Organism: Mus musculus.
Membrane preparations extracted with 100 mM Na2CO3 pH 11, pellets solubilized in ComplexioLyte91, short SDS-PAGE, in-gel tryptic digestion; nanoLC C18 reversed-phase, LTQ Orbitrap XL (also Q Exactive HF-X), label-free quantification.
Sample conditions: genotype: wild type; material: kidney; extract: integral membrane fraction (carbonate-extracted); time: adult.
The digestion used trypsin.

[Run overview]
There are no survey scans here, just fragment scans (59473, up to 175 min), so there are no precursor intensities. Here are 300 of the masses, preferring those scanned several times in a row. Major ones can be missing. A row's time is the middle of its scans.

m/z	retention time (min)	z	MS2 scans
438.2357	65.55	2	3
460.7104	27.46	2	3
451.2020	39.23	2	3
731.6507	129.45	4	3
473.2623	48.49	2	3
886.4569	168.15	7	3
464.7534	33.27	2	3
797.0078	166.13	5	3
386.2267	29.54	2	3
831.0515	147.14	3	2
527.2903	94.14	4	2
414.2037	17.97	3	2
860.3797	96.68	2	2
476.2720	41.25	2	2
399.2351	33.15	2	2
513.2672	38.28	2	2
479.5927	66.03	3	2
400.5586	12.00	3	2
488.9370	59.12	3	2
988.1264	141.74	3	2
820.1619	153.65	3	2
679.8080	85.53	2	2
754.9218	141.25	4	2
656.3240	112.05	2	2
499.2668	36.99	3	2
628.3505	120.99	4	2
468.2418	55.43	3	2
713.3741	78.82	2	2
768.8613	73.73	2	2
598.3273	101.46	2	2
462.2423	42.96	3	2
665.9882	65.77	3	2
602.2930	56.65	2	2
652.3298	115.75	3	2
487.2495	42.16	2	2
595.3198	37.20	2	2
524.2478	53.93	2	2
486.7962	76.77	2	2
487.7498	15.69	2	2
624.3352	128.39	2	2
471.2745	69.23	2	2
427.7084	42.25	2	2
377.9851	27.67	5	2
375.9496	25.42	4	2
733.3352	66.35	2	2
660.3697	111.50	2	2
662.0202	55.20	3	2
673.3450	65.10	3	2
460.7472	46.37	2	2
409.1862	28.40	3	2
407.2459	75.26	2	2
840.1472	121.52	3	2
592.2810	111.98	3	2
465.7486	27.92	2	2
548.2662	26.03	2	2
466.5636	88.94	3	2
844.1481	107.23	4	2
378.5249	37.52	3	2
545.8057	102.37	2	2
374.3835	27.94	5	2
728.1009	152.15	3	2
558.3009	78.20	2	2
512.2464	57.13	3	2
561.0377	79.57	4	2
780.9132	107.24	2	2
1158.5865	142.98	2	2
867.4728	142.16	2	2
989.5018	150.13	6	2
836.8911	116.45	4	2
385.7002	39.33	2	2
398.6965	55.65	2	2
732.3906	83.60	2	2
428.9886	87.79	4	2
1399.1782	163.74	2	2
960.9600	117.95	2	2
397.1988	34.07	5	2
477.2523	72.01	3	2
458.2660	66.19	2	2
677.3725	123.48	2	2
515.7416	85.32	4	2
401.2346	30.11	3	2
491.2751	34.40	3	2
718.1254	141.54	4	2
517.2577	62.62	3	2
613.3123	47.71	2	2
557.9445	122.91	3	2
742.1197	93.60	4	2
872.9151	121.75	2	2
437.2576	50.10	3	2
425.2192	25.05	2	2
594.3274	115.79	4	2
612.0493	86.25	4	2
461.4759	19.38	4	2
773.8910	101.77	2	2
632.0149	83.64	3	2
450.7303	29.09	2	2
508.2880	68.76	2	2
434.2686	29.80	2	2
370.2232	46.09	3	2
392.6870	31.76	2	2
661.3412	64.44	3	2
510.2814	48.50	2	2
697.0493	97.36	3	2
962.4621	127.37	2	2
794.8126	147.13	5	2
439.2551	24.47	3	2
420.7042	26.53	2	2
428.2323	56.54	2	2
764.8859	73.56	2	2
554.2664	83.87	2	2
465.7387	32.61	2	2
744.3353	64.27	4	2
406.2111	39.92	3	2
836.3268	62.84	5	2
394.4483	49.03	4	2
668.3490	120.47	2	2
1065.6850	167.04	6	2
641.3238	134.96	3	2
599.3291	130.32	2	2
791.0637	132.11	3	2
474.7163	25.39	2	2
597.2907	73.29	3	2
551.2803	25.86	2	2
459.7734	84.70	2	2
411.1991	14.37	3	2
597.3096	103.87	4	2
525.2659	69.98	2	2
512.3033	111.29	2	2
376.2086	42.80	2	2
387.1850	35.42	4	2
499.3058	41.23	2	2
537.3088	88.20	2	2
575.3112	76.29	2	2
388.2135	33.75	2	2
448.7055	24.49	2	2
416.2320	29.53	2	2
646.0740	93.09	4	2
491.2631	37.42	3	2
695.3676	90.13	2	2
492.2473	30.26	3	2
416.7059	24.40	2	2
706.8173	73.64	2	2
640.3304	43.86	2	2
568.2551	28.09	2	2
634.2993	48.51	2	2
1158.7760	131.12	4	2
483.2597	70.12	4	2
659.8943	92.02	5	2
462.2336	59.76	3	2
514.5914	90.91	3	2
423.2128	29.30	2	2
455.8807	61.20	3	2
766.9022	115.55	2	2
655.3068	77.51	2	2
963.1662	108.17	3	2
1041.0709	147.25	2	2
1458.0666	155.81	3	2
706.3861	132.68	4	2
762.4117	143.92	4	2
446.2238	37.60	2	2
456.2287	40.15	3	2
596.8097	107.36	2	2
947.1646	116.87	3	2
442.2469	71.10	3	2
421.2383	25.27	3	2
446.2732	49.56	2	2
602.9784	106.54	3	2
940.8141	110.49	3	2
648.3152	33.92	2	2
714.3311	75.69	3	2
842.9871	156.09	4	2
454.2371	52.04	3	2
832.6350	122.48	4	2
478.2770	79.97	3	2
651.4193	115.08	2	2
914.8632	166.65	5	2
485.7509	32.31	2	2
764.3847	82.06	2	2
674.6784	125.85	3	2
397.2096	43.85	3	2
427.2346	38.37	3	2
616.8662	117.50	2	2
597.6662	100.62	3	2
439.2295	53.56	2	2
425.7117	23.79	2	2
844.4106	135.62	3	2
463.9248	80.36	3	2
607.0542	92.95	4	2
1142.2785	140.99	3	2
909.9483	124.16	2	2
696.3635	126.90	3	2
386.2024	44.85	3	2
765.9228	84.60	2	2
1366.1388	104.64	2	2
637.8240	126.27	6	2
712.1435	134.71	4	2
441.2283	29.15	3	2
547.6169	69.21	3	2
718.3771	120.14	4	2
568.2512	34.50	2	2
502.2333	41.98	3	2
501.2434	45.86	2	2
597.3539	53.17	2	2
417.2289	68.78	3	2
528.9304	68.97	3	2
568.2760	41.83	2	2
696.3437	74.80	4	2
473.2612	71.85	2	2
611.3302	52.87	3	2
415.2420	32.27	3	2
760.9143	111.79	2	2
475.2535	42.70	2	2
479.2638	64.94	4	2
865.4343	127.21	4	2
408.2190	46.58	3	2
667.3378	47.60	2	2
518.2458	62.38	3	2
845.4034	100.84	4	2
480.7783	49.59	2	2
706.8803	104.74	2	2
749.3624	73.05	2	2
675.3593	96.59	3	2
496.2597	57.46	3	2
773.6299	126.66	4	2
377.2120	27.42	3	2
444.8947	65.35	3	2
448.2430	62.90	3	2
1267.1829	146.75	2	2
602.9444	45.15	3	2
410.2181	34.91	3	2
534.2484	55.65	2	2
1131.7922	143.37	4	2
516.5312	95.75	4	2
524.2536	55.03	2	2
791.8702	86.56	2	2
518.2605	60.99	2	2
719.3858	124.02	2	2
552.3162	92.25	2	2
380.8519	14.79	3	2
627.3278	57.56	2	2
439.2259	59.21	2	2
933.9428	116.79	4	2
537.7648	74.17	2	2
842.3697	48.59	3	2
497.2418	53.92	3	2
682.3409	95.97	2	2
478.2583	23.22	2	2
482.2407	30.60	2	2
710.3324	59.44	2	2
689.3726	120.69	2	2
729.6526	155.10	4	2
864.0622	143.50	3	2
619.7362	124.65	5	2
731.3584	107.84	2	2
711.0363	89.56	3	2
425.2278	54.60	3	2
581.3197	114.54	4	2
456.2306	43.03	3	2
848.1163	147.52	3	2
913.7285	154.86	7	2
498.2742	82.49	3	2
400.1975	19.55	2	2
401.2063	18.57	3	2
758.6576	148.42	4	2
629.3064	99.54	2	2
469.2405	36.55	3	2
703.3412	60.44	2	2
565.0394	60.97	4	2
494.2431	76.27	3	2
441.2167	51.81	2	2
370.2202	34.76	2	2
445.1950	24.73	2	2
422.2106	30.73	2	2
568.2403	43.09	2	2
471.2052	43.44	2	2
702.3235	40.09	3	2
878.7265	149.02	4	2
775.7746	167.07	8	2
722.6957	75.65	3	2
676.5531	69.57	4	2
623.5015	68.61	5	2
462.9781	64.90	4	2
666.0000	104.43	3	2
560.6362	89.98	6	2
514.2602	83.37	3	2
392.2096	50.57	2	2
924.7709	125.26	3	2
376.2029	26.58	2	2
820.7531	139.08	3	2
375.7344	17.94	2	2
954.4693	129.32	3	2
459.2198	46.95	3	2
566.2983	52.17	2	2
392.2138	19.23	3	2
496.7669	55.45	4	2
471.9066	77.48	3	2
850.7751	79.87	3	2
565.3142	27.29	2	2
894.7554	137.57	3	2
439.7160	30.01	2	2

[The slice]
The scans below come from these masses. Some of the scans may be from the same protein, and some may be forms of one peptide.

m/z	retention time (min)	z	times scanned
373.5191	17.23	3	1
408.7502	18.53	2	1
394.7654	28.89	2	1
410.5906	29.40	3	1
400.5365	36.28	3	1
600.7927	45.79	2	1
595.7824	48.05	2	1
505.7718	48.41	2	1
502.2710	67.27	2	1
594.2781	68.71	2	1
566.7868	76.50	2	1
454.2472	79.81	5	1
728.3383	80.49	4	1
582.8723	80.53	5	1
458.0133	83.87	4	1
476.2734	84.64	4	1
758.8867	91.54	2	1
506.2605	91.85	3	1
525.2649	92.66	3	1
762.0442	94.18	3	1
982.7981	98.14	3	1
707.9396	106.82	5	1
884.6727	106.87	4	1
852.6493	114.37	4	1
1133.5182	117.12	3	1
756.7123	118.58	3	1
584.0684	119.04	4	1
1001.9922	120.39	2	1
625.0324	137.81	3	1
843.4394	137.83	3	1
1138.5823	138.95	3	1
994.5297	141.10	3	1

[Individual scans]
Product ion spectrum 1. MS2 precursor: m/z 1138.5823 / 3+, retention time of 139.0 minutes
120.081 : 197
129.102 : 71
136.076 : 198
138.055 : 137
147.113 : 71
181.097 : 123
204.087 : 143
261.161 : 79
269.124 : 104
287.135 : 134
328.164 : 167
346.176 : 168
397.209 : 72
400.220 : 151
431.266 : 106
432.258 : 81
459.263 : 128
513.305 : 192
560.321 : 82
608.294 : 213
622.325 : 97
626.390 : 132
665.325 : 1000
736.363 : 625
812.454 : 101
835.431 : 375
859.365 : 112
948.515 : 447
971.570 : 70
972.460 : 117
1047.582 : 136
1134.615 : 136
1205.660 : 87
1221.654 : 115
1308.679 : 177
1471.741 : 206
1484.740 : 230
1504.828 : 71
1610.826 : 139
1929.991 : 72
Putative IDs: {"GTQLLLDAC(cam)VEANVPTFIYSSSVLVAGPNSYK": "99%"}
Identified fragments: y1 147.11; y3 397.21; y6 665.33; y7 736.36; y8 835.43; y9 948.52; y10 1047.58; y11 1134.62; y12 1221.65; y13 1308.68; y14 1471.74; y18 1929.99; b3 287.14; b4 400.22; b5 513.31; b6 626.39; b8 812.45; b14 1484.74; y1-H2O 129.10; b3-H2O 269.12; internal FI 261.16; internal PTF-H2O 328.16; internal PTF 346.18; internal PTFI 459.26; internal PTFIY 622.33; immonium F 120.08; immonium Y 136.08

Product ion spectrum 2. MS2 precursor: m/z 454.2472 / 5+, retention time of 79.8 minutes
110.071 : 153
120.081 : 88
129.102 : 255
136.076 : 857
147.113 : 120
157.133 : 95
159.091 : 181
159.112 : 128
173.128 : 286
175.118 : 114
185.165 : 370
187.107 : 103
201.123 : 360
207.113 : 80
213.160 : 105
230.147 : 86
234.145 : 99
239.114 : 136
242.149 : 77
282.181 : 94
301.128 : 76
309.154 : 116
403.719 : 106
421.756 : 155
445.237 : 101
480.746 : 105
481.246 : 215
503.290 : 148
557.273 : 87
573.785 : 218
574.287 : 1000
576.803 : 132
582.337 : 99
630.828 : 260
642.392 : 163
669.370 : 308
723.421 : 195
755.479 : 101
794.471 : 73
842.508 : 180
Putative IDs: {"LSVLQMDVTKPEQIKDAHSK": "90%"}
Identified fragments: y1 147.11; y2 234.15; y5 557.27; y10²⁺ 576.80; b2 201.12; y1-H2O 129.10; b3-H2O 282.18; a2 173.13; immonium H 110.07

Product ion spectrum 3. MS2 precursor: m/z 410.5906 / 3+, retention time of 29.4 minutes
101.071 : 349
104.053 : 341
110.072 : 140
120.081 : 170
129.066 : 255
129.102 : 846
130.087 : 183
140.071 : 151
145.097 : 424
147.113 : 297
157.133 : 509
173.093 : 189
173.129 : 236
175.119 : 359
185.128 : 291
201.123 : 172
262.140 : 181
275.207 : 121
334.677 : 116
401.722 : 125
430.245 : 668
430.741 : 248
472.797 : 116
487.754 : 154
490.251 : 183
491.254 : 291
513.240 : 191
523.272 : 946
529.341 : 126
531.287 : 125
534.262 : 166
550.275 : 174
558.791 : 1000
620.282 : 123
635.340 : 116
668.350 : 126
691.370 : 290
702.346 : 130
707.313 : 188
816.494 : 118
Putative IDs: {"TALKNNSIIKK": "90%"}
Identified fragments: y1 147.11; y2 275.21; y7 816.49; y8²⁺ 472.80; y9²⁺ 529.34; b2 173.09; y1-H2O 129.10; y1-NH3 130.09; a2 145.10

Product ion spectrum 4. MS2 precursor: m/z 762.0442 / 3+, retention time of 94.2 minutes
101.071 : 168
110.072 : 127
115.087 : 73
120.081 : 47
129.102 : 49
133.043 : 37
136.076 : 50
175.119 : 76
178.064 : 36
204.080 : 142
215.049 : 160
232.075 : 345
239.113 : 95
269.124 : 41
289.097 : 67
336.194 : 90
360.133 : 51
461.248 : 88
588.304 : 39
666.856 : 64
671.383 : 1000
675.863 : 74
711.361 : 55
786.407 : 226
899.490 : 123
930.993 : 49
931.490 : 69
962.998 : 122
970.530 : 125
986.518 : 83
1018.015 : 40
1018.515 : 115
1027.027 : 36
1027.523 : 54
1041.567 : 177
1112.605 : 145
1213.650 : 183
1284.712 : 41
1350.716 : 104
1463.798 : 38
Putative IDs: {"AC(cam)QGM(ox)SAVIHTAAAIDPLGAASR": "99%"}
Identified fragments: y1 175.12; y5 461.25; y7 671.38; y7²⁺ 336.19; y8 786.41; y9 899.49; y10 970.53; y11 1041.57; y12 1112.61; y13 1213.65; y14 1350.72; y14²⁺ 675.86; y15 1463.80; y20²⁺ 963.00; y21²⁺ 1027.03; b2 232.08; b3 360.13; y14-H2O²⁺ 666.86; y20-CH4SO²⁺ 930.99; y21-H2O²⁺ 1018.02; y21-NH3²⁺ 1018.52; a2 204.08; internal HT 239.11; internal C(cam)Q 289.10; immonium Q 101.07; immonium H 110.07; immonium C(cam) 133.04; y20-CH4SO²⁺ 13C 931.49; y21²⁺ 13C 1027.52

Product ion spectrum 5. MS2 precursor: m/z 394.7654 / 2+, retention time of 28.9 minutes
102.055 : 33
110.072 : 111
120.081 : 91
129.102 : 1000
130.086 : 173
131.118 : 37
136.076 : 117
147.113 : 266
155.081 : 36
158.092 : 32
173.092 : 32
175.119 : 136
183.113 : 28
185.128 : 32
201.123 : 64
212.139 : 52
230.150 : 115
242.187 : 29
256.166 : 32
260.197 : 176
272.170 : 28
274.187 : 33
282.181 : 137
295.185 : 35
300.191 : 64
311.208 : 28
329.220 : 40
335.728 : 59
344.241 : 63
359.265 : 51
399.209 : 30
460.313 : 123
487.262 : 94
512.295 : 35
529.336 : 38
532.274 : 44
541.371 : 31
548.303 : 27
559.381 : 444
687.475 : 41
Putative IDs: {"TKVTVLK": "99%"}
Identified fragments: y1 147.11; y2 260.20; y3 359.27; y4 460.31; y5 559.38; y6 687.48; y6²⁺ 344.24; b2 230.15; b3 329.22; b5 529.34; y1-H2O 129.10; y1-NH3 130.09; y2-H2O 242.19; y5-H2O 541.37; y6-NH3²⁺ 335.73; b2-H2O 212.14; b3-H2O 311.21; b5-H2O²⁺ 256.17; internal VT-H2O 183.11; internal VT 201.12; internal VTV-H2O 282.18; internal VTV 300.19

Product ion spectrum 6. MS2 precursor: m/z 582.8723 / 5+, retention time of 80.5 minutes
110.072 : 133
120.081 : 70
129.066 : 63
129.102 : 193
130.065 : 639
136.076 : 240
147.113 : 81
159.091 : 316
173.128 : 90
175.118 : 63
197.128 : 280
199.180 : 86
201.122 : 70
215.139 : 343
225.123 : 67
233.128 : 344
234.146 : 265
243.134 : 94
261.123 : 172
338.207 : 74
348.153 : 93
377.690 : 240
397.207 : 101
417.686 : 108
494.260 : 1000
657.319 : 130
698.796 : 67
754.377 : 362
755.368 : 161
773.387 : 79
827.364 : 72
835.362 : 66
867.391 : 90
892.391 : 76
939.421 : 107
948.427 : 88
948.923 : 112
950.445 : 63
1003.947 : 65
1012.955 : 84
Putative IDs: {"EIILNAHEEEHHESTWSNPYPYSK": "90%"}
Identified fragments: y1 147.11; y2 234.15; y3 397.21; y4 494.26; y5 657.32; y6 754.38; y6²⁺ 377.69; b2 243.13; y1-H2O 129.10; b2-H2O 225.12; b3-H2O 338.21; b17-H2O²⁺ 1012.96; a2 215.14; internal PY-CO 233.13; internal PY 261.12; internal PYS 348.15; immonium H 110.07; immonium Y 136.08; immonium W 159.09

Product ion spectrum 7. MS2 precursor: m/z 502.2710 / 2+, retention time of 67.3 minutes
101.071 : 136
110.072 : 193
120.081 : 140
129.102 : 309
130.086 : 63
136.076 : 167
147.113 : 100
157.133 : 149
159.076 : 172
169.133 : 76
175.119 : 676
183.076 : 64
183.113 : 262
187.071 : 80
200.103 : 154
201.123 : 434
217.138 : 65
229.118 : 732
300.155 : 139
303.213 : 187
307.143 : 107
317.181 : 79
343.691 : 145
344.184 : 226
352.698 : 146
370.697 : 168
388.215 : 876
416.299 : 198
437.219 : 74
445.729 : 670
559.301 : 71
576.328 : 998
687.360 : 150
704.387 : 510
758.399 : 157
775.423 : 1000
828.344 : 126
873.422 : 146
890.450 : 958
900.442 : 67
Putative IDs: {"LDAQC(cam)LKR": "99%"}
Identified fragments: y1 175.12; y2 303.21; y3 416.30; y4 576.33; y5 704.39; y5²⁺ 352.70; y6 775.42; y6²⁺ 388.22; y7 890.45; y7²⁺ 445.73; b2 229.12; b3 300.16; y4-NH3 559.30; y5-NH3 687.36; y5-NH3²⁺ 344.18; y6-NH3 758.40; y7-NH3 873.42; y7-NH3²⁺ 437.22; a2 201.12; internal DA-CO 159.08; internal DA 187.07; internal AQ 200.10; immonium Q 101.07

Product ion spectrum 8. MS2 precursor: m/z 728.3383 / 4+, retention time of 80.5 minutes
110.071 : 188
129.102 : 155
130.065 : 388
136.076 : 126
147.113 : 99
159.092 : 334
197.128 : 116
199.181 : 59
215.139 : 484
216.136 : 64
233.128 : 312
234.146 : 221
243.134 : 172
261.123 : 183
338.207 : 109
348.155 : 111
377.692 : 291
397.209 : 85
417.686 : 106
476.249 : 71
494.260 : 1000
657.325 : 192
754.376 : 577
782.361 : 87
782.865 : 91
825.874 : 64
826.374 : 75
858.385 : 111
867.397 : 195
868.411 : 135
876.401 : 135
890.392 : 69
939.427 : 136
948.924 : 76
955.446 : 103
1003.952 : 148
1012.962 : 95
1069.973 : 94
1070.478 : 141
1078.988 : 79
The same neutral mass as scan 6, at another charge and at about the same time. Shared peaks include scan 6's b2, y1, y2, y3, y4, y5, y6 and y6²⁺.
Putative IDs: {"EIILNAHEEEHHESTWSNPYPYSK": "90%"}
Identified fragments: y1 147.11; y2 234.15; y3 397.21; y4 494.26; y5 657.33; y6 754.38; y6²⁺ 377.69; y7 868.41; y8 955.45; b2 243.13; b18²⁺ 1078.99; y1-H2O 129.10; y2-H2O 216.14; y4-H2O 476.25; b3-H2O 338.21; b13-H2O²⁺ 782.36; b14-H2O²⁺ 825.87; b14-NH3²⁺ 826.37; b15-H2O²⁺ 876.40; b17-H2O²⁺ 1012.96; b18-H2O²⁺ 1069.97; b18-NH3²⁺ 1070.48; a2 215.14; internal PY-CO 233.13; internal PY 261.12; internal PYS 348.16; immonium H 110.07; immonium Y 136.08; immonium W 159.09; b13-H2O²⁺ 13C 782.87

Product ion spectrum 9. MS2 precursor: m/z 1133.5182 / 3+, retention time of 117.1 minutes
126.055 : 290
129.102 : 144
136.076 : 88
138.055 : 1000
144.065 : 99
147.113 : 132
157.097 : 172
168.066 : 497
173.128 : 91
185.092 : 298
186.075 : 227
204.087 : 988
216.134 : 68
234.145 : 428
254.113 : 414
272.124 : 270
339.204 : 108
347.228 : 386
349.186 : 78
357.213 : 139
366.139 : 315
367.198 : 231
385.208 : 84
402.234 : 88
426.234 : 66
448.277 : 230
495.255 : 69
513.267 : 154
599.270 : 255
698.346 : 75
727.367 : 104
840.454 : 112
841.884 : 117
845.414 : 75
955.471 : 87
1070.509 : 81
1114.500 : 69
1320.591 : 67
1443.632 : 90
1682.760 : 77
Putative IDs: {"SPSIQGQFYYITDDTPHQSYDDLKC(triox)TLSK": "90%"}
Identified fragments: y1 147.11; y2 234.15; y3 347.23; y4 448.28; y5 599.27; y6 727.37; y7 840.45; y8 955.47; y9 1070.51; y11 1320.59; y14 1682.76; y14²⁺ 841.88; y19²⁺ 1114.50; y24²⁺ 1443.63; b2 185.09; b3 272.12; b4 385.21; b5 513.27; b7 698.35; b8 845.41; y1-H2O 129.10; y2-H2O 216.13; b3-H2O 254.11; b4-H2O 367.20; b5-H2O 495.26; a2 157.10; a4 357.21; internal PSIQ 426.23; immonium Y 136.08

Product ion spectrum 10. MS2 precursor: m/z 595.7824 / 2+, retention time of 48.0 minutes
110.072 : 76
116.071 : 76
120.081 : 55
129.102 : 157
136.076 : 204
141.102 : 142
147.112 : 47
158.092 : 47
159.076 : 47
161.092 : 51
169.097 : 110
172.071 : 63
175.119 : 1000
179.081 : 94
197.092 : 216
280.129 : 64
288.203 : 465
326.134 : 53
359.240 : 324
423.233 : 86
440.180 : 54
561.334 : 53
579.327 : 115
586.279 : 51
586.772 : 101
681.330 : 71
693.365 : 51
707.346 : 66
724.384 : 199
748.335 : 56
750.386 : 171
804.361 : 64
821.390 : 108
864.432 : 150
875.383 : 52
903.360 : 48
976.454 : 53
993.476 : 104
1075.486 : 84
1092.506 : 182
Putative IDs: {"NGGTLHTC(triox)ALR": "90%"}
Identified fragments: y1 175.12; y2 288.20; y3 359.24; y6 748.34; b2 172.07; b7 681.33; b9 903.36; y1-NH3 158.09; precursor-H2O²⁺ 586.77; internal GT 159.08; immonium H 110.07

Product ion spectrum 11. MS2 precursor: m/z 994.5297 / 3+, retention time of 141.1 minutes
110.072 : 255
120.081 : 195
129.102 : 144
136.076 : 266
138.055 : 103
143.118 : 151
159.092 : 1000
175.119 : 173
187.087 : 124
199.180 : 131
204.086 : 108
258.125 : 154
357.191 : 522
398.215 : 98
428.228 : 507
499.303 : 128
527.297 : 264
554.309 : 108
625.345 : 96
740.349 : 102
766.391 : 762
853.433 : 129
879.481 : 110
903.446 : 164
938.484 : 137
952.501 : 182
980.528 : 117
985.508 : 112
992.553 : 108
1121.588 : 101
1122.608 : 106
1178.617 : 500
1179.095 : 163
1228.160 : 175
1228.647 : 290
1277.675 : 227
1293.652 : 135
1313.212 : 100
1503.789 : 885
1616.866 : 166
Putative IDs: {"GLWAVVNNAGVFHLPIDGELIPMSIYR": "99%"}
Identified fragments: y1 175.12; y6 766.39; y7 879.48; y8 992.55; y9 1121.59; y10 1178.62; y11 1293.65; y13 1503.79; y14 1616.87; y22²⁺ 1228.16; y23²⁺ 1277.68; y24²⁺ 1313.21; b3 357.19; b4 428.23; b5 527.30; b12 1228.65; a2 143.12; a5 499.30; internal WA 258.13; internal FHL 398.22; immonium H 110.07; immonium F 120.08; immonium Y 136.08; immonium W 159.09

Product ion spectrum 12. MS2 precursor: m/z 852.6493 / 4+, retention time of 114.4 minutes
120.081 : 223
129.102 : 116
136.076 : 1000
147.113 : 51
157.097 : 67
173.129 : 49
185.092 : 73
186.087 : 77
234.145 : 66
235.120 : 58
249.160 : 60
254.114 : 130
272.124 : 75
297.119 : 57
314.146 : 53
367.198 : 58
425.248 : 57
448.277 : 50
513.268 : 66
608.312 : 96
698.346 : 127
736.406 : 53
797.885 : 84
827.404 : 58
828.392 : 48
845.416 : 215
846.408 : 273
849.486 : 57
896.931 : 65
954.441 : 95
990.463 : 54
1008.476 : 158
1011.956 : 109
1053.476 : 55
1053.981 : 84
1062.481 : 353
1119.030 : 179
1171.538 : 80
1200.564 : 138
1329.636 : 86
Against scan 9, the neutral mass is about 9.04 Da heavier. Shared peaks include scan 9's b2, b3, b5, b7, b8, y1, y2 and y4. Shifted by that mass, divided by the ion's charge: that scan's y5 to 608.31, y6 to 736.41, y7 to 849.49, y11 to 1329.64, y14²⁺ to 846.41.
Putative IDs: {"SPSIQGQFYYITDDTPHQSYDDLKC(cam)TLSK": "99%"}
Identified fragments: y1 147.11; y2 234.15; y4 448.28; y5 608.31; y6 736.41; y7 849.49; y7²⁺ 425.25; y11 1329.64; y13²⁺ 797.89; y14²⁺ 846.41; y15²⁺ 896.93; y16²⁺ 954.44; y17²⁺ 1011.96; y18²⁺ 1062.48; y19²⁺ 1119.03; y20²⁺ 1200.56; b2 185.09; b3 272.12; b5 513.27; b7 698.35; b8 845.42; b9 1008.48; b10 1171.54; y1-H2O 129.10; y18-H2O²⁺ 1053.48; y18-NH3²⁺ 1053.98; b3-H2O 254.11; b4-H2O 367.20; b8-H2O 827.40; b8-NH3 828.39; b9-H2O 990.46; a2 157.10; internal QG 186.09; internal PH 235.12; internal QGQ 314.15; immonium F 120.08; immonium Y 136.08

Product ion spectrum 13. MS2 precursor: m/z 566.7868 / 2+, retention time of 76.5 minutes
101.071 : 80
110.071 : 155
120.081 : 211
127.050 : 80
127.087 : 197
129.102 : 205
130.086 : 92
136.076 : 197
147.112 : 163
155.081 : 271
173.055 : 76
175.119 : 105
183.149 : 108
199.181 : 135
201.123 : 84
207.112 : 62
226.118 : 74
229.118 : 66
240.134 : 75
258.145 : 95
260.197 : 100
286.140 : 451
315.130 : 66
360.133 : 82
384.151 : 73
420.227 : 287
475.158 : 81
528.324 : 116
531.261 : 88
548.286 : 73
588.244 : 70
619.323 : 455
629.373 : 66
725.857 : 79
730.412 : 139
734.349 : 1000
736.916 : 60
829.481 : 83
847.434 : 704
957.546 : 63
Putative IDs: {"GDILDAQC(cam)LK": "99%"}
Identified fragments: y1 147.11; y2 260.20; y3 420.23; y4 548.29; y5 619.32; y6 734.35; y7 847.43; b2 173.06; b3 286.14; y1-H2O 129.10; y1-NH3 130.09; y4-NH3 531.26; a3 258.15; internal DI-CO 201.12; internal DI 229.12; internal DAQ 315.13; internal AQC(cam) 360.13; internal DAQC(cam) 475.16; immonium Q 101.07
Probable co-eluting peptide: GPAPLGTFQVTTPQRK/3 at m/z 566.65, with b2 155.08; b3 226.12; y4 528.32; y5 629.37; y8 957.55

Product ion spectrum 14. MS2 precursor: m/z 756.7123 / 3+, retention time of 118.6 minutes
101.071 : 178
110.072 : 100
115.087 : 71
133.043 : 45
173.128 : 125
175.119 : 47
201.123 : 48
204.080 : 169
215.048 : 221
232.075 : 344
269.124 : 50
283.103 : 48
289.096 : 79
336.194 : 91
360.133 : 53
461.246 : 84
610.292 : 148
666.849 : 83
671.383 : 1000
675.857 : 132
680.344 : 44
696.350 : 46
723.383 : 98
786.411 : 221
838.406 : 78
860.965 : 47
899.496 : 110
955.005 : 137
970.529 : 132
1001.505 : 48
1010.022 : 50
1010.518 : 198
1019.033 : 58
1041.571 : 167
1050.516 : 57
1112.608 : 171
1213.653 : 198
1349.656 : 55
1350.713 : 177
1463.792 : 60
Compared with scan 4, this peptide measures about 16.00 Da lighter. Shared peaks include scan 4's y9, y10, y11, y12, y13, y14, y14²⁺ and y15. Shifted by that mass, divided by the ion's charge: that scan's y20²⁺ to 955.01, y21²⁺ to 1019.03.
Putative IDs: {"AC(cam)QGMSAVIHTAAAIDPLGAASR": "99%"}
Identified fragments: y1 175.12; y5 461.25; y7 671.38; y7²⁺ 336.19; y8 786.41; y9 899.50; y10 970.53; y11 1041.57; y12 1112.61; y13 1213.65; y14 1350.71; y14²⁺ 675.86; y15 1463.79; y18²⁺ 860.97; y20²⁺ 955.01; y21²⁺ 1019.03; b2 232.08; b3 360.13; y14-H2O²⁺ 666.85; y21-H2O²⁺ 1010.02; y21-NH3²⁺ 1010.52; a2 204.08; internal C(cam)Q 289.10; immonium Q 101.07; immonium H 110.07; immonium C(cam) 133.04

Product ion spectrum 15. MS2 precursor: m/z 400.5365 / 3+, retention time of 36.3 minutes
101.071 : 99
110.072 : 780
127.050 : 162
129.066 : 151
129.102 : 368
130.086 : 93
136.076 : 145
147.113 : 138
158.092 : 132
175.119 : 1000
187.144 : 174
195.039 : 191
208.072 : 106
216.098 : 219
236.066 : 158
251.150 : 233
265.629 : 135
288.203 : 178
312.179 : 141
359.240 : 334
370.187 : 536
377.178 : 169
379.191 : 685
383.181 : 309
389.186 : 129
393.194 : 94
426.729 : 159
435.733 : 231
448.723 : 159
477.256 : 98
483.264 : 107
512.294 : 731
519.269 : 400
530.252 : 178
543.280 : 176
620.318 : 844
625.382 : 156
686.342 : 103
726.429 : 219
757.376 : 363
Relative to scan 10, this peptide measures about 9.04 Da heavier. The peaks in common include that scan's y1, y2 and y3. Shifted by that mass: scan 10's y6 to 757.38.
Putative IDs: {"NGGTLHTC(cam)ALR": "99%"}
Identified fragments: y1 175.12; y2 288.20; y3 359.24; y4 519.27; y5 620.32; y6 757.38; y6²⁺ 379.19; y7²⁺ 435.73; y10²⁺ 543.28; y1-NH3 158.09; y6-H2O²⁺ 370.19; y7-H2O²⁺ 426.73; y8-H2O²⁺ 477.26; internal GGT 216.10; internal LH 251.15; immonium H 110.07

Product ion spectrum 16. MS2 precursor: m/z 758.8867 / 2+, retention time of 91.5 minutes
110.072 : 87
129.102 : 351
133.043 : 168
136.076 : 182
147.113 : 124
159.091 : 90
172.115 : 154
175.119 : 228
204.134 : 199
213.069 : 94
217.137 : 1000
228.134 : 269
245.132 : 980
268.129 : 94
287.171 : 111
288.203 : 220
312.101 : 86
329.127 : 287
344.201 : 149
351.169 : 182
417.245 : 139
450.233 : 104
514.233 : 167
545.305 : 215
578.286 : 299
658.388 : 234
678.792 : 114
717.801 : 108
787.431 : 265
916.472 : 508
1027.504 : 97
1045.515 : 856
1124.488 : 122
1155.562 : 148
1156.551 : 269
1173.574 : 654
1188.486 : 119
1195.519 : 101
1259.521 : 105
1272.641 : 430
Putative IDs: {"MLVQEEELQEIR": "99%"}
Identified fragments: y1 175.12; y2 288.20; y3 417.25; y4 545.31; y5 658.39; y6 787.43; y7 916.47; y8 1045.52; y9 1173.57; y10 1272.64; b2 245.13; b3 344.20; y8-H2O 1027.50; y9-H2O 1155.56; y9-NH3 1156.55; y9-H2O²⁺ 578.29; a2 217.14; internal VQ 228.13

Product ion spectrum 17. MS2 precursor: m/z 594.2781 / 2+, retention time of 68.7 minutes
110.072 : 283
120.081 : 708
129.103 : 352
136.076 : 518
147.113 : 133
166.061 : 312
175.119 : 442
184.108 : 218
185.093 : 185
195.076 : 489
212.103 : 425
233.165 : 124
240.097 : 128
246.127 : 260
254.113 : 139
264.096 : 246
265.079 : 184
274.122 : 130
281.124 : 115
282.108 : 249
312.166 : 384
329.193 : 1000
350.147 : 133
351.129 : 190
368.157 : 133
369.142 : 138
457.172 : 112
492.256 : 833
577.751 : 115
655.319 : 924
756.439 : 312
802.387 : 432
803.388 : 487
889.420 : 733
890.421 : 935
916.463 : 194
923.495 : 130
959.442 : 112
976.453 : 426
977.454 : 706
Putative IDs: {"NPSSFYYPGR": "99%"}
Identified fragments: y1 175.12; y3 329.19; y4 492.26; y5 655.32; y6 802.39; y7 889.42; y8 976.45; b2 212.10; y3-NH3 312.17; b2-NH3 195.08; b3-H2O 281.12; b3-NH3 282.11; b4-H2O 368.16; b4-NH3 369.14; a2 184.11; internal PS 185.09; immonium F 120.08; immonium Y 136.08

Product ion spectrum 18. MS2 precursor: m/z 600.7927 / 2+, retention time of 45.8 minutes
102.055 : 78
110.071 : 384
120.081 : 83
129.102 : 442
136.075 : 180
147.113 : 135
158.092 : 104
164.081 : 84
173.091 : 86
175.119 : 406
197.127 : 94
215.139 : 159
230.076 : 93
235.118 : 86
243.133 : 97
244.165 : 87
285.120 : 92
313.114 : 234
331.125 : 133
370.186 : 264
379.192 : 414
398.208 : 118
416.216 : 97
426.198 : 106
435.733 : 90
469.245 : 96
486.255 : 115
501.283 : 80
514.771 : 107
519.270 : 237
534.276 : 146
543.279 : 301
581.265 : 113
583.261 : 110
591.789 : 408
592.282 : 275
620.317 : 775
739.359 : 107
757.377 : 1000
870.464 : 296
Relative to scan 15, the neutral mass is about 0.98 Da heavier. Shared peaks include that scan's y1, y4, y5, y6, y6²⁺, y7²⁺ and y10²⁺.
Putative IDs: {"N(deam)GGTLHTC(cam)ALR": "99%"}
Identified fragments: y1 175.12; y4 519.27; y5 620.32; y6 757.38; y6²⁺ 379.19; y7 870.46; y7²⁺ 435.73; y8²⁺ 486.26; y9²⁺ 514.77; y10²⁺ 543.28; b3 230.08; b4 331.13; b6 581.27; y1-NH3 158.09; y6-H2O 739.36; y6-H2O²⁺ 370.19; y10-H2O²⁺ 534.28; b4-H2O 313.11; b5-H2O 426.20; precursor-H2O²⁺ 591.79; precursor-NH3²⁺ 592.28; internal TL-H2O 197.13; internal TL 215.14; immonium H 110.07

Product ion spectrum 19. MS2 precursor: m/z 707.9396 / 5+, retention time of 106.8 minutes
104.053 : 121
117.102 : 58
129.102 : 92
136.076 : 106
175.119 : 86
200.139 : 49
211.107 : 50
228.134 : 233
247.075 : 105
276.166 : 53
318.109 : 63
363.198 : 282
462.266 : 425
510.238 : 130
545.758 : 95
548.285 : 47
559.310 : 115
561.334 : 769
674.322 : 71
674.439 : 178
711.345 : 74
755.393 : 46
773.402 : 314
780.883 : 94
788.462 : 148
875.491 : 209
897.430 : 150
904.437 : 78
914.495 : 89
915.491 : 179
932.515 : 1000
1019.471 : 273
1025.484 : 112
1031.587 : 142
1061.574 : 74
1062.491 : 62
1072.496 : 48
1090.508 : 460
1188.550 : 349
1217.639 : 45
Putative IDs: {"KSPSIQGQFYYITDDTPHQSYDDLKC(cam)TLSK": "60%", "anything else": "40%"}
Identified fragments: y18²⁺ 1062.49; y1-H2O 129.10; immonium Y 136.08
Probable co-eluting peptide: KTESIDVMDAVGSNIVVSTR/3 at m/z 707.70, with y1 175.12; y2 276.17; y3 363.20; y4 462.27; b5 559.31; y5 561.33; b7 773.40; y7 788.46; y8 875.49; y9 932.52; b9 1019.47; y10 1031.59; b10 1090.51

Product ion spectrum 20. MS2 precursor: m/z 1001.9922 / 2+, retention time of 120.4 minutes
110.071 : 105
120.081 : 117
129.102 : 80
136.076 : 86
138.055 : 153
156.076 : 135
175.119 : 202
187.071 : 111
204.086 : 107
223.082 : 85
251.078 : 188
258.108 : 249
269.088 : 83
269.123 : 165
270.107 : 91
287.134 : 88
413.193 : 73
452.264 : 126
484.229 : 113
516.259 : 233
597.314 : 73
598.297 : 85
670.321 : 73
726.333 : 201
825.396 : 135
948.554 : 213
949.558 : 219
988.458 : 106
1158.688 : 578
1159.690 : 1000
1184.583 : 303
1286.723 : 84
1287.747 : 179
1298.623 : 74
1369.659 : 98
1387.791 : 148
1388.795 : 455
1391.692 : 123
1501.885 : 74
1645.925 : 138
Putative IDs: {"NATFSIANPVYVGNAAWAH": "99%"}
Identified fragments: y1 156.08; y3 413.19; y4 484.23; y7 726.33; y8 825.40; y9 988.46; y11 1184.58; y12 1298.62; y13 1369.66; b3 287.13; b3-H2O 269.12; b3-NH3 270.11; immonium H 110.07; immonium F 120.08; immonium Y 136.08

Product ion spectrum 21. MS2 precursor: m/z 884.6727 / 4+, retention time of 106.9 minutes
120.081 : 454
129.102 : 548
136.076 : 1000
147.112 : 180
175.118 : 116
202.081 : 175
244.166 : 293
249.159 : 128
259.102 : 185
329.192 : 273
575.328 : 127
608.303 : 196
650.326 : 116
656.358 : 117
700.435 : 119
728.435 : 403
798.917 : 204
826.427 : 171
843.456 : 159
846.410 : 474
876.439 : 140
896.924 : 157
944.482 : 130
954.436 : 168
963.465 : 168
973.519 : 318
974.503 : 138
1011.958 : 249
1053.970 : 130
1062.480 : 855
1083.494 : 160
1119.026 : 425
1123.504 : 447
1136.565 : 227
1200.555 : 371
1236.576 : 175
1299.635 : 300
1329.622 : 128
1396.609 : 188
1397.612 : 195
Relative to scan 12, the neutral mass is about 128.09 Da heavier. Shared peaks include that scan's y11, y14²⁺, y15²⁺, y16²⁺, y17²⁺, y18²⁺, y19²⁺ and y20²⁺. Shifted by that mass: scan 12's b7 to 826.43 (b8 here), b8 to 973.52 (b9 here), b9 to 1136.57 (b10 here), b10 to 1299.64 (b11 here).
Putative IDs: {"KSPSIQGQFYYITDDTPHQSYDDLKC(cam)TLSK": "90%"}
Identified fragments: y1 147.11; y5 608.30; y11 1329.62; y14²⁺ 846.41; y15²⁺ 896.92; y16²⁺ 954.44; y17²⁺ 1011.96; y18²⁺ 1062.48; y19²⁺ 1119.03; y20²⁺ 1200.56; b8 826.43; b9 973.52; b10 1136.57; b11 1299.64; b11²⁺ 650.33; y1-H2O 129.10; y18-NH3²⁺ 1053.97; immonium F 120.08; immonium Y 136.08

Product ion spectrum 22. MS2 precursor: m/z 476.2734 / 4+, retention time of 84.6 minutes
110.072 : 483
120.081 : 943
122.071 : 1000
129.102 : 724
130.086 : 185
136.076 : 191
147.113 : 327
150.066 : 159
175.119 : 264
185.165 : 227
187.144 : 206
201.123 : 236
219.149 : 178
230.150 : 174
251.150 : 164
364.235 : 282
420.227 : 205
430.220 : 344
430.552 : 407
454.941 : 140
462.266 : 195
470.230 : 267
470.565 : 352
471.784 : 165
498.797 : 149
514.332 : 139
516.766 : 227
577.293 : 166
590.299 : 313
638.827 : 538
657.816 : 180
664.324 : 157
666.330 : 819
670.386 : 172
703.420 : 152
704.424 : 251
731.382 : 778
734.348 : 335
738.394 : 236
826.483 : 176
Against scan 13, the neutral mass is about 769.51 Da heavier. Recurring here: scan 13's y1, y3 and y6.
Putative IDs: {"TKVTVLKGDILDAQC(cam)LK": "90%"}
Identified fragments: y1 147.11; y3 420.23; y6 734.35; b2 230.15; b9²⁺ 471.78; y1-H2O 129.10; y1-NH3 130.09

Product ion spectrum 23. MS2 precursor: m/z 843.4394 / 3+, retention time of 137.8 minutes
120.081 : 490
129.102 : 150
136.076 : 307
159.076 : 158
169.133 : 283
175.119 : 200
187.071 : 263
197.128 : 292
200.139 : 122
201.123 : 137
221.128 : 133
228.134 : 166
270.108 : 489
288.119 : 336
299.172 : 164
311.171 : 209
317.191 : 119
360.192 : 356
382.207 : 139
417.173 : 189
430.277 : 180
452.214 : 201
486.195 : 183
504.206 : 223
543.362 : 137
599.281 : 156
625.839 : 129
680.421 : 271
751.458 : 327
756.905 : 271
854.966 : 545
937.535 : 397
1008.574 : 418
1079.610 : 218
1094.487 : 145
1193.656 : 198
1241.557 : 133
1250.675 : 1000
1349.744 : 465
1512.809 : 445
Putative IDs: {"DATFSIANPVYVGNAAWAHILAAR": "99%"}
Identified fragments: y1 175.12; y3 317.19; y4 430.28; y5 543.36; y6 680.42; y7 751.46; y8 937.54; y9 1008.57; y10 1079.61; y11 1193.66; y12 1250.68; y12²⁺ 625.84; y13 1349.74; y14 1512.81; y14²⁺ 756.91; y16²⁺ 854.97; b2 187.07; b3 288.12; b3-H2O 270.11; b4-H2O 417.17; b5-H2O 504.21; a2 159.08; internal PV-CO 169.13; internal PV 197.13; internal SI 201.12; internal IAN 299.17; internal NPV 311.17; internal PVY 360.19; internal ANPV 382.21; immonium F 120.08; immonium Y 136.08

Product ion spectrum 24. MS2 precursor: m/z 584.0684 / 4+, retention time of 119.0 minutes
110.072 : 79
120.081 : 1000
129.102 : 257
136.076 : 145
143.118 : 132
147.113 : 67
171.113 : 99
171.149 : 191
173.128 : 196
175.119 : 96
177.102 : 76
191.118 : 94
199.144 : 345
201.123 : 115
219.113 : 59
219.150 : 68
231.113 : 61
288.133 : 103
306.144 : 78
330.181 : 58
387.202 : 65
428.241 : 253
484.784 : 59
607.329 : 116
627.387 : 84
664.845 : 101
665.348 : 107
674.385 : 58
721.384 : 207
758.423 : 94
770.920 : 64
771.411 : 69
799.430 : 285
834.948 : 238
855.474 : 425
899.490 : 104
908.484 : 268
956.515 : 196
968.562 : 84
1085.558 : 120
Putative IDs: {"LGFTVFAGVLDKEGPGAEELRK": "99%"}
Identified fragments: y1 147.11; y5 674.39; y8 899.49; y9 956.52; y10 1085.56; y11²⁺ 607.33; y12²⁺ 664.85; y13²⁺ 721.38; y14²⁺ 770.92; y15²⁺ 799.43; y16²⁺ 834.95; y17²⁺ 908.48; b2 171.11; y1-H2O 129.10; a2 143.12; internal TV-CO 173.13; internal FA-CO 191.12; internal TV 201.12; internal FA 219.11; internal GFT-H2O 288.13; internal GFT 306.14; immonium F 120.08; y12²⁺ 13C 665.35

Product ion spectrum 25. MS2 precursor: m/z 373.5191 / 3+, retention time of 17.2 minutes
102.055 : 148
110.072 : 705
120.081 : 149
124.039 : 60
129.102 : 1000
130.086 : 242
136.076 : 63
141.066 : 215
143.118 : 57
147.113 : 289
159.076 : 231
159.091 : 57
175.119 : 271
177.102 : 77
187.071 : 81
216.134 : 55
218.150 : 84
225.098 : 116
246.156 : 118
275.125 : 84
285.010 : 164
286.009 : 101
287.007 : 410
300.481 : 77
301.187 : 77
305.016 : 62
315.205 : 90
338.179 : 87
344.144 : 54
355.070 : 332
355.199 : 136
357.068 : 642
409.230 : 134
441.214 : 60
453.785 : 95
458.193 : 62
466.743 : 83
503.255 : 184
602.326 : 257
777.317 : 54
Putative IDs: {"GEDSKVQEAR": "99%"}
Identified fragments: y1 175.12; y2 246.16; y4 503.26; y5 602.33; y7²⁺ 409.23; y8²⁺ 466.74; b2 187.07; a2 159.08; immonium E 102.06

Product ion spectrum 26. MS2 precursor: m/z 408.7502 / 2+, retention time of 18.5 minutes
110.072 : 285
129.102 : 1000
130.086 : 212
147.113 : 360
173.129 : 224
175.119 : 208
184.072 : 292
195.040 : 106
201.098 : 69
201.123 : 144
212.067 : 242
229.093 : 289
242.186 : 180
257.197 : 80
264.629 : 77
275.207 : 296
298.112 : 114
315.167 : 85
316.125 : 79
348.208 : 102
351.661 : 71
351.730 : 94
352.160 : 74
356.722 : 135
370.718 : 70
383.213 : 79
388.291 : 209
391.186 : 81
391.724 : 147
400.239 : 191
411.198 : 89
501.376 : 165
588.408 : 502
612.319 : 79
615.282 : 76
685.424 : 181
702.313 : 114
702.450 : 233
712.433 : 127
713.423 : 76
Putative IDs: {"NNSIIKK": "99%"}
Identified fragments: y1 147.11; y2 275.21; y3 388.29; y4 501.38; y5 588.41; y6 702.45; y6²⁺ 351.73; b2 229.09; b3 316.13; y1-H2O 129.10; y1-NH3 130.09; y2-H2O 257.20; y6-NH3 685.42; b2-NH3 212.07; b3-H2O 298.11; b4-H2O 411.20; a2 201.10; precursor-NH3²⁺ 400.24; internal SI-CO 173.13; internal SI 201.12; internal IK 242.19; internal NSI 315.17

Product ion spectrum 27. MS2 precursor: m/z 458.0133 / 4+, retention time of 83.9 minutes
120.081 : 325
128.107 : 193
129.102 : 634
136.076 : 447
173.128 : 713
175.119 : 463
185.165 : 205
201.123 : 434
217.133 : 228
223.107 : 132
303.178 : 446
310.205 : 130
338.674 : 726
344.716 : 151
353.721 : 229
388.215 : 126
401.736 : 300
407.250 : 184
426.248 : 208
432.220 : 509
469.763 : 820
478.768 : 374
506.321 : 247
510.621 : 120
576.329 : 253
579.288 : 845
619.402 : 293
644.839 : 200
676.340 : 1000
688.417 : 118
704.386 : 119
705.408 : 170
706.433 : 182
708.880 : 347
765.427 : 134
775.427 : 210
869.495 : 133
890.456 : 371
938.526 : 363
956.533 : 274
Relative to scan 7, this peptide measures about 825.50 Da heavier. Shared peaks include that scan's y1, y4, y5, y6, y6²⁺ and y7.
Putative IDs: {"VTVLKGDILDAQC(cam)LKR": "99%"}
Identified fragments: y1 175.12; y4 576.33; y5 704.39; y6 775.43; y6²⁺ 388.22; y7 890.46; y11²⁺ 644.84; y12²⁺ 708.88; y13²⁺ 765.43; y13³⁺ 510.62; b2 201.12; a2 173.13
Probable co-eluting peptide: IRHVISYSLSPFEQR/4 at m/z 458.75, with y2 303.18; b3 407.25; y3 432.22; b4 506.32; y4 579.29; b5 619.40; y5 676.34; b6 706.43; b7 869.50; b8 956.53

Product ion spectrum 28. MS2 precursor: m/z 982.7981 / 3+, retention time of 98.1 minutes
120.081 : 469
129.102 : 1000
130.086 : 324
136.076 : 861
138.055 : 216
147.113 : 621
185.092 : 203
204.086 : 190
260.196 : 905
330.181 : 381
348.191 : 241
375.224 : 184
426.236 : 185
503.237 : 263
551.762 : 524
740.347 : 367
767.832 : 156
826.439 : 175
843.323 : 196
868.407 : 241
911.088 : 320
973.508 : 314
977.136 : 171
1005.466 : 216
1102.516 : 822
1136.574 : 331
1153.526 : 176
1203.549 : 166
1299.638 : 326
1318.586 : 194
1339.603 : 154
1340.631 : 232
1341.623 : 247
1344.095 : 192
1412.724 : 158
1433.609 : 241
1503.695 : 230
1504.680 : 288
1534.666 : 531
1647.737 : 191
Against scan 21, the neutral mass is about 589.29 Da lighter. Recurring here: scan 21's b8, b9, b10, b11 and y1. Shifted by that mass, divided by the ion's charge: scan 21's y11 to 740.35 (y6 here), y14²⁺ to 551.76 (y9²⁺ here), y18²⁺ to 767.83 (y13²⁺ here).
Putative IDs: {"KSPSIQGQFYYITDDTPHQSYDDLK": "99%"}
Identified fragments: y1 147.11; y2 260.20; y3 375.22; y6 740.35; y7 868.41; y8 1005.47; y8²⁺ 503.24; y9 1102.52; y9²⁺ 551.76; y10 1203.55; y11 1318.59; y12 1433.61; y13 1534.67; y13²⁺ 767.83; y14 1647.74; y19²⁺ 1153.53; y23³⁺ 911.09; b8 826.44; b9 973.51; b10 1136.57; b11 1299.64; b12 1412.72; b23²⁺ 1344.10; y1-H2O 129.10; y1-NH3 130.09; precursor-NH3³⁺ 977.14; internal SP 185.09; internal PSIQ 426.24; immonium F 120.08; immonium Y 136.08

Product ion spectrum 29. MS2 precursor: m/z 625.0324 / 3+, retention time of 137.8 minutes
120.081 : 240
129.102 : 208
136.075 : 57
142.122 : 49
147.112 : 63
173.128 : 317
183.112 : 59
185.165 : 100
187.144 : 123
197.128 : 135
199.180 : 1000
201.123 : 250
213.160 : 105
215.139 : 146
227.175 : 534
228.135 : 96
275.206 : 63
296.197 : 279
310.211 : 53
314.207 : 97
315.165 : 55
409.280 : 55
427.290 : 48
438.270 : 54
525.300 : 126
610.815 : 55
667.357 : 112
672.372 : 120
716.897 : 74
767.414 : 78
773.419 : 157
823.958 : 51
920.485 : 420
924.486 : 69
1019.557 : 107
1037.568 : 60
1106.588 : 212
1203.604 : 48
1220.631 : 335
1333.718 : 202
Putative IDs: {"LLITVLNSVFTFSYKK": "99%"}
Identified fragments: y1 147.11; y2 275.21; y3 438.27; y4 525.30; y5 672.37; y6 773.42; y7 920.49; y8 1019.56; y9 1106.59; y10 1220.63; y10²⁺ 610.82; y11 1333.72; y11²⁺ 667.36; y12²⁺ 716.90; y13²⁺ 767.41; y14²⁺ 823.96; b2 227.18; y1-H2O 129.10; y10-NH3 1203.60; a2 199.18; internal TV-CO 173.13; internal TV-H2O 183.11; internal VL-CO 185.17; internal IT-CO 187.14; internal IT-H2O 197.13; internal TV 201.12; internal VL 213.16; internal IT 215.14; internal LN 228.14; internal ITV-H2O 296.20; internal ITV 314.21; internal LNS 315.17; internal LITV 427.29; immonium F 120.08; immonium Y 136.08

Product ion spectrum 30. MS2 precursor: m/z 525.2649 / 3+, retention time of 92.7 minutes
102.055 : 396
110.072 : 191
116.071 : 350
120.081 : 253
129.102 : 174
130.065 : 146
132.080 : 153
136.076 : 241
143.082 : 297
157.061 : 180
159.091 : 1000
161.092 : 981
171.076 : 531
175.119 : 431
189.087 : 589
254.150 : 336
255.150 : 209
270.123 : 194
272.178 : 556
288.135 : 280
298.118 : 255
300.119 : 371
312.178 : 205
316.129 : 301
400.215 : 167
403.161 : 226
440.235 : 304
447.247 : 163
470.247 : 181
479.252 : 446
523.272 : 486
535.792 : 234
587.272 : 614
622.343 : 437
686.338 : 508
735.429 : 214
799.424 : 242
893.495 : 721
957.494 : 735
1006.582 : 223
Putative IDs: {"TSEWIGTLVM(ox)QHR": "99%"}
Identified fragments: y1 175.12; y2 312.18; y3 440.24; y4 587.27; y5 686.34; y6 799.42; y6²⁺ 400.22; y8 957.49; y8²⁺ 479.25; y9²⁺ 535.79; b2 189.09; y4-CH4SO 523.27; y5-CH4SO 622.34; y6-CH4SO 735.43; y8-CH4SO 893.50; y8-H2O²⁺ 470.25; y9-CH4SO 1006.58; b2-H2O 171.08; b3-H2O 300.12; a2 161.09; internal EW-CO 288.14; internal EW-H2O 298.12; internal EW 316.13; internal SEW 403.16; immonium E 102.06; immonium H 110.07; immonium W 159.09

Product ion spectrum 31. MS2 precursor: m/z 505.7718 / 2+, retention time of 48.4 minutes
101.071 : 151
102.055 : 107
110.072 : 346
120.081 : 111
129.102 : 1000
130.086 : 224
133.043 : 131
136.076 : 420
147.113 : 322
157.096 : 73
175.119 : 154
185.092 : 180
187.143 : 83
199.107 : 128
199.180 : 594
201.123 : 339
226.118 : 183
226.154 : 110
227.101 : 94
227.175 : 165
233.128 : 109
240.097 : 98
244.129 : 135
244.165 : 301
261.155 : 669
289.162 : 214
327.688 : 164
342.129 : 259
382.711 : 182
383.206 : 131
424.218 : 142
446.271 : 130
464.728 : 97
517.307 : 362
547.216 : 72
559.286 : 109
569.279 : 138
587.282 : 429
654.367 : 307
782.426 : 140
Putative IDs: {"DIQHAISAR": "99%"}
Identified fragments: y1 175.12; y4 446.27; y5 517.31; y6 654.37; y6²⁺ 327.69; y7 782.43; y7-H2O²⁺ 382.71; y7-NH3²⁺ 383.21; a2 201.12; immonium Q 101.07; immonium H 110.07

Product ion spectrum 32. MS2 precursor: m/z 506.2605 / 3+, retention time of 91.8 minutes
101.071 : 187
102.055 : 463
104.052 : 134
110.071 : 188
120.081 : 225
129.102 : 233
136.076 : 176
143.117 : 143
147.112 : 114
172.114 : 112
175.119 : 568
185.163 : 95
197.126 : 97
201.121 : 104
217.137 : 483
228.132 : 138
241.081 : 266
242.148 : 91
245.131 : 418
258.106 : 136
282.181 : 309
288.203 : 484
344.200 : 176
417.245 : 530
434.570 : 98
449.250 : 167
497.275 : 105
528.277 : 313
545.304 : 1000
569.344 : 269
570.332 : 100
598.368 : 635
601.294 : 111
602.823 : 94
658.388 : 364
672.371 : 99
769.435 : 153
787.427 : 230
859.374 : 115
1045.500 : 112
The same neutral mass as scan 16, at another charge and at about the same time. Recurring here: scan 16's b2, b3, y1, y2, y3, y4, y5 and y6.
Putative IDs: {"MLVQEEELQEIR": "99%"}
Identified fragments: y1 175.12; y2 288.20; y3 417.25; y4 545.30; y5 658.39; y6 787.43; b2 245.13; b3 344.20; y4-NH3 528.28; a2 217.14; internal VQ 228.13; internal LQ 242.15; internal QE 258.11; immonium Q 101.07; immonium E 102.06; immonium M 104.05

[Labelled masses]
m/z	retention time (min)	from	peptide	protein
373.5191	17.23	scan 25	GEDSKVQEAR	Plpp3
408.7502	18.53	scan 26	NNSIIKK	Hsd3b4 (or a close relative)
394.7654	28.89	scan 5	TKVTVLK	Hsd3b4
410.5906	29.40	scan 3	TALKNNSIIKK	Hsd3b4 (or a close relative)
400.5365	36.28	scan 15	NGGTLHTC(cam)ALR	Hsd3b4 (or a close relative)
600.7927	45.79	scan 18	N(deam)GGTLHTC(cam)ALR	Hsd3b4 (or a close relative)
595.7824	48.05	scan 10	NGGTLHTC(triox)ALR	Hsd3b4 (or a close relative)
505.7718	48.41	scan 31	DIQHAISAR	Hsd17b2
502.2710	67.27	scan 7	LDAQC(cam)LKR	Hsd3b4 (or a close relative)
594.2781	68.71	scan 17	NPSSFYYPGR	Hsd17b2
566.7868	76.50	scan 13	GDILDAQC(cam)LK	Hsd3b4 (or a close relative)
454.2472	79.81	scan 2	LSVLQMDVTKPEQIKDAHSK	Hsd17b2
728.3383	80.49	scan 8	EIILNAHEEEHHESTWSNPYPYSK	Hsd3b4
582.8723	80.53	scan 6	EIILNAHEEEHHESTWSNPYPYSK	Hsd3b4
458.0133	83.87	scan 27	VTVLKGDILDAQC(cam)LKR	Hsd3b4
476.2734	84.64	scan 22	TKVTVLKGDILDAQC(cam)LK	Hsd3b4
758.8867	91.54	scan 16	MLVQEEELQEIR	Hsd3b4 (or a close relative)
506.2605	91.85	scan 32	MLVQEEELQEIR	Hsd3b4 (or a close relative)
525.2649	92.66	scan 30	TSEWIGTLVM(ox)QHR	Hsd3b4
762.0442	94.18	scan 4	AC(cam)QGM(ox)SAVIHTAAAIDPLGAASR	Hsd3b4 (or a close relative)
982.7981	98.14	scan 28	KSPSIQGQFYYITDDTPHQSYDDLK	Hsd3b4
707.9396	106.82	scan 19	KSPSIQGQFYYITDDTPHQSYDDLKC(cam)TLSK (uncertain)	Hsd3b4, if the peptide is right
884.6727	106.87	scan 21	KSPSIQGQFYYITDDTPHQSYDDLKC(cam)TLSK	Hsd3b4
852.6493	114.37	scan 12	SPSIQGQFYYITDDTPHQSYDDLKC(cam)TLSK	Hsd3b4
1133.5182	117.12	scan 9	SPSIQGQFYYITDDTPHQSYDDLKC(triox)TLSK	Hsd3b4
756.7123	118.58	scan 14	AC(cam)QGMSAVIHTAAAIDPLGAASR	Hsd3b4 (or a close relative)
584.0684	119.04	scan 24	LGFTVFAGVLDKEGPGAEELRK	Hsd17b2
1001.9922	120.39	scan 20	NATFSIANPVYVGNAAWAH	Hsd3b4 (or a close relative)
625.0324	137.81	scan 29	LLITVLNSVFTFSYKK	Hsd3b4
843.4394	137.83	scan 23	DATFSIANPVYVGNAAWAHILAAR	Hsd3b4 (or a close relative)
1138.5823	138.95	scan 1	GTQLLLDAC(cam)VEANVPTFIYSSSVLVAGPNSYK	Hsd3b4
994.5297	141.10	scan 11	GLWAVVNNAGVFHLPIDGELIPMSIYR	Hsd17b2

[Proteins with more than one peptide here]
- Scans 1, 3, 4, 5, 6, 7, 8, 9, 10, 12, 13, 14, 15, 16, 18, 20, 21, 22, 23, 26, 27, 28, 29, 30 and 32: 19 peptides of NADPH-dependent 3-keto-steroid reductase Hsd3b4 (Hsd3b4, Q61767). These scans cover residues 22-33, 54-94, 104-159, 176-186, 204-238, 245-274, 318-333 and 353-365 of its 373 residues. 9 of the peptides could also come from a close relative. Scan 19 may belong here too.
- Scans 2, 11, 17, 24 and 31: 5 peptides of Estradiol 17-beta-dehydrogenase 2 (Hsd17b2, P51658). These scans cover residues 106-127, 133-152, 161-187 and 325-343 of its 381 residues.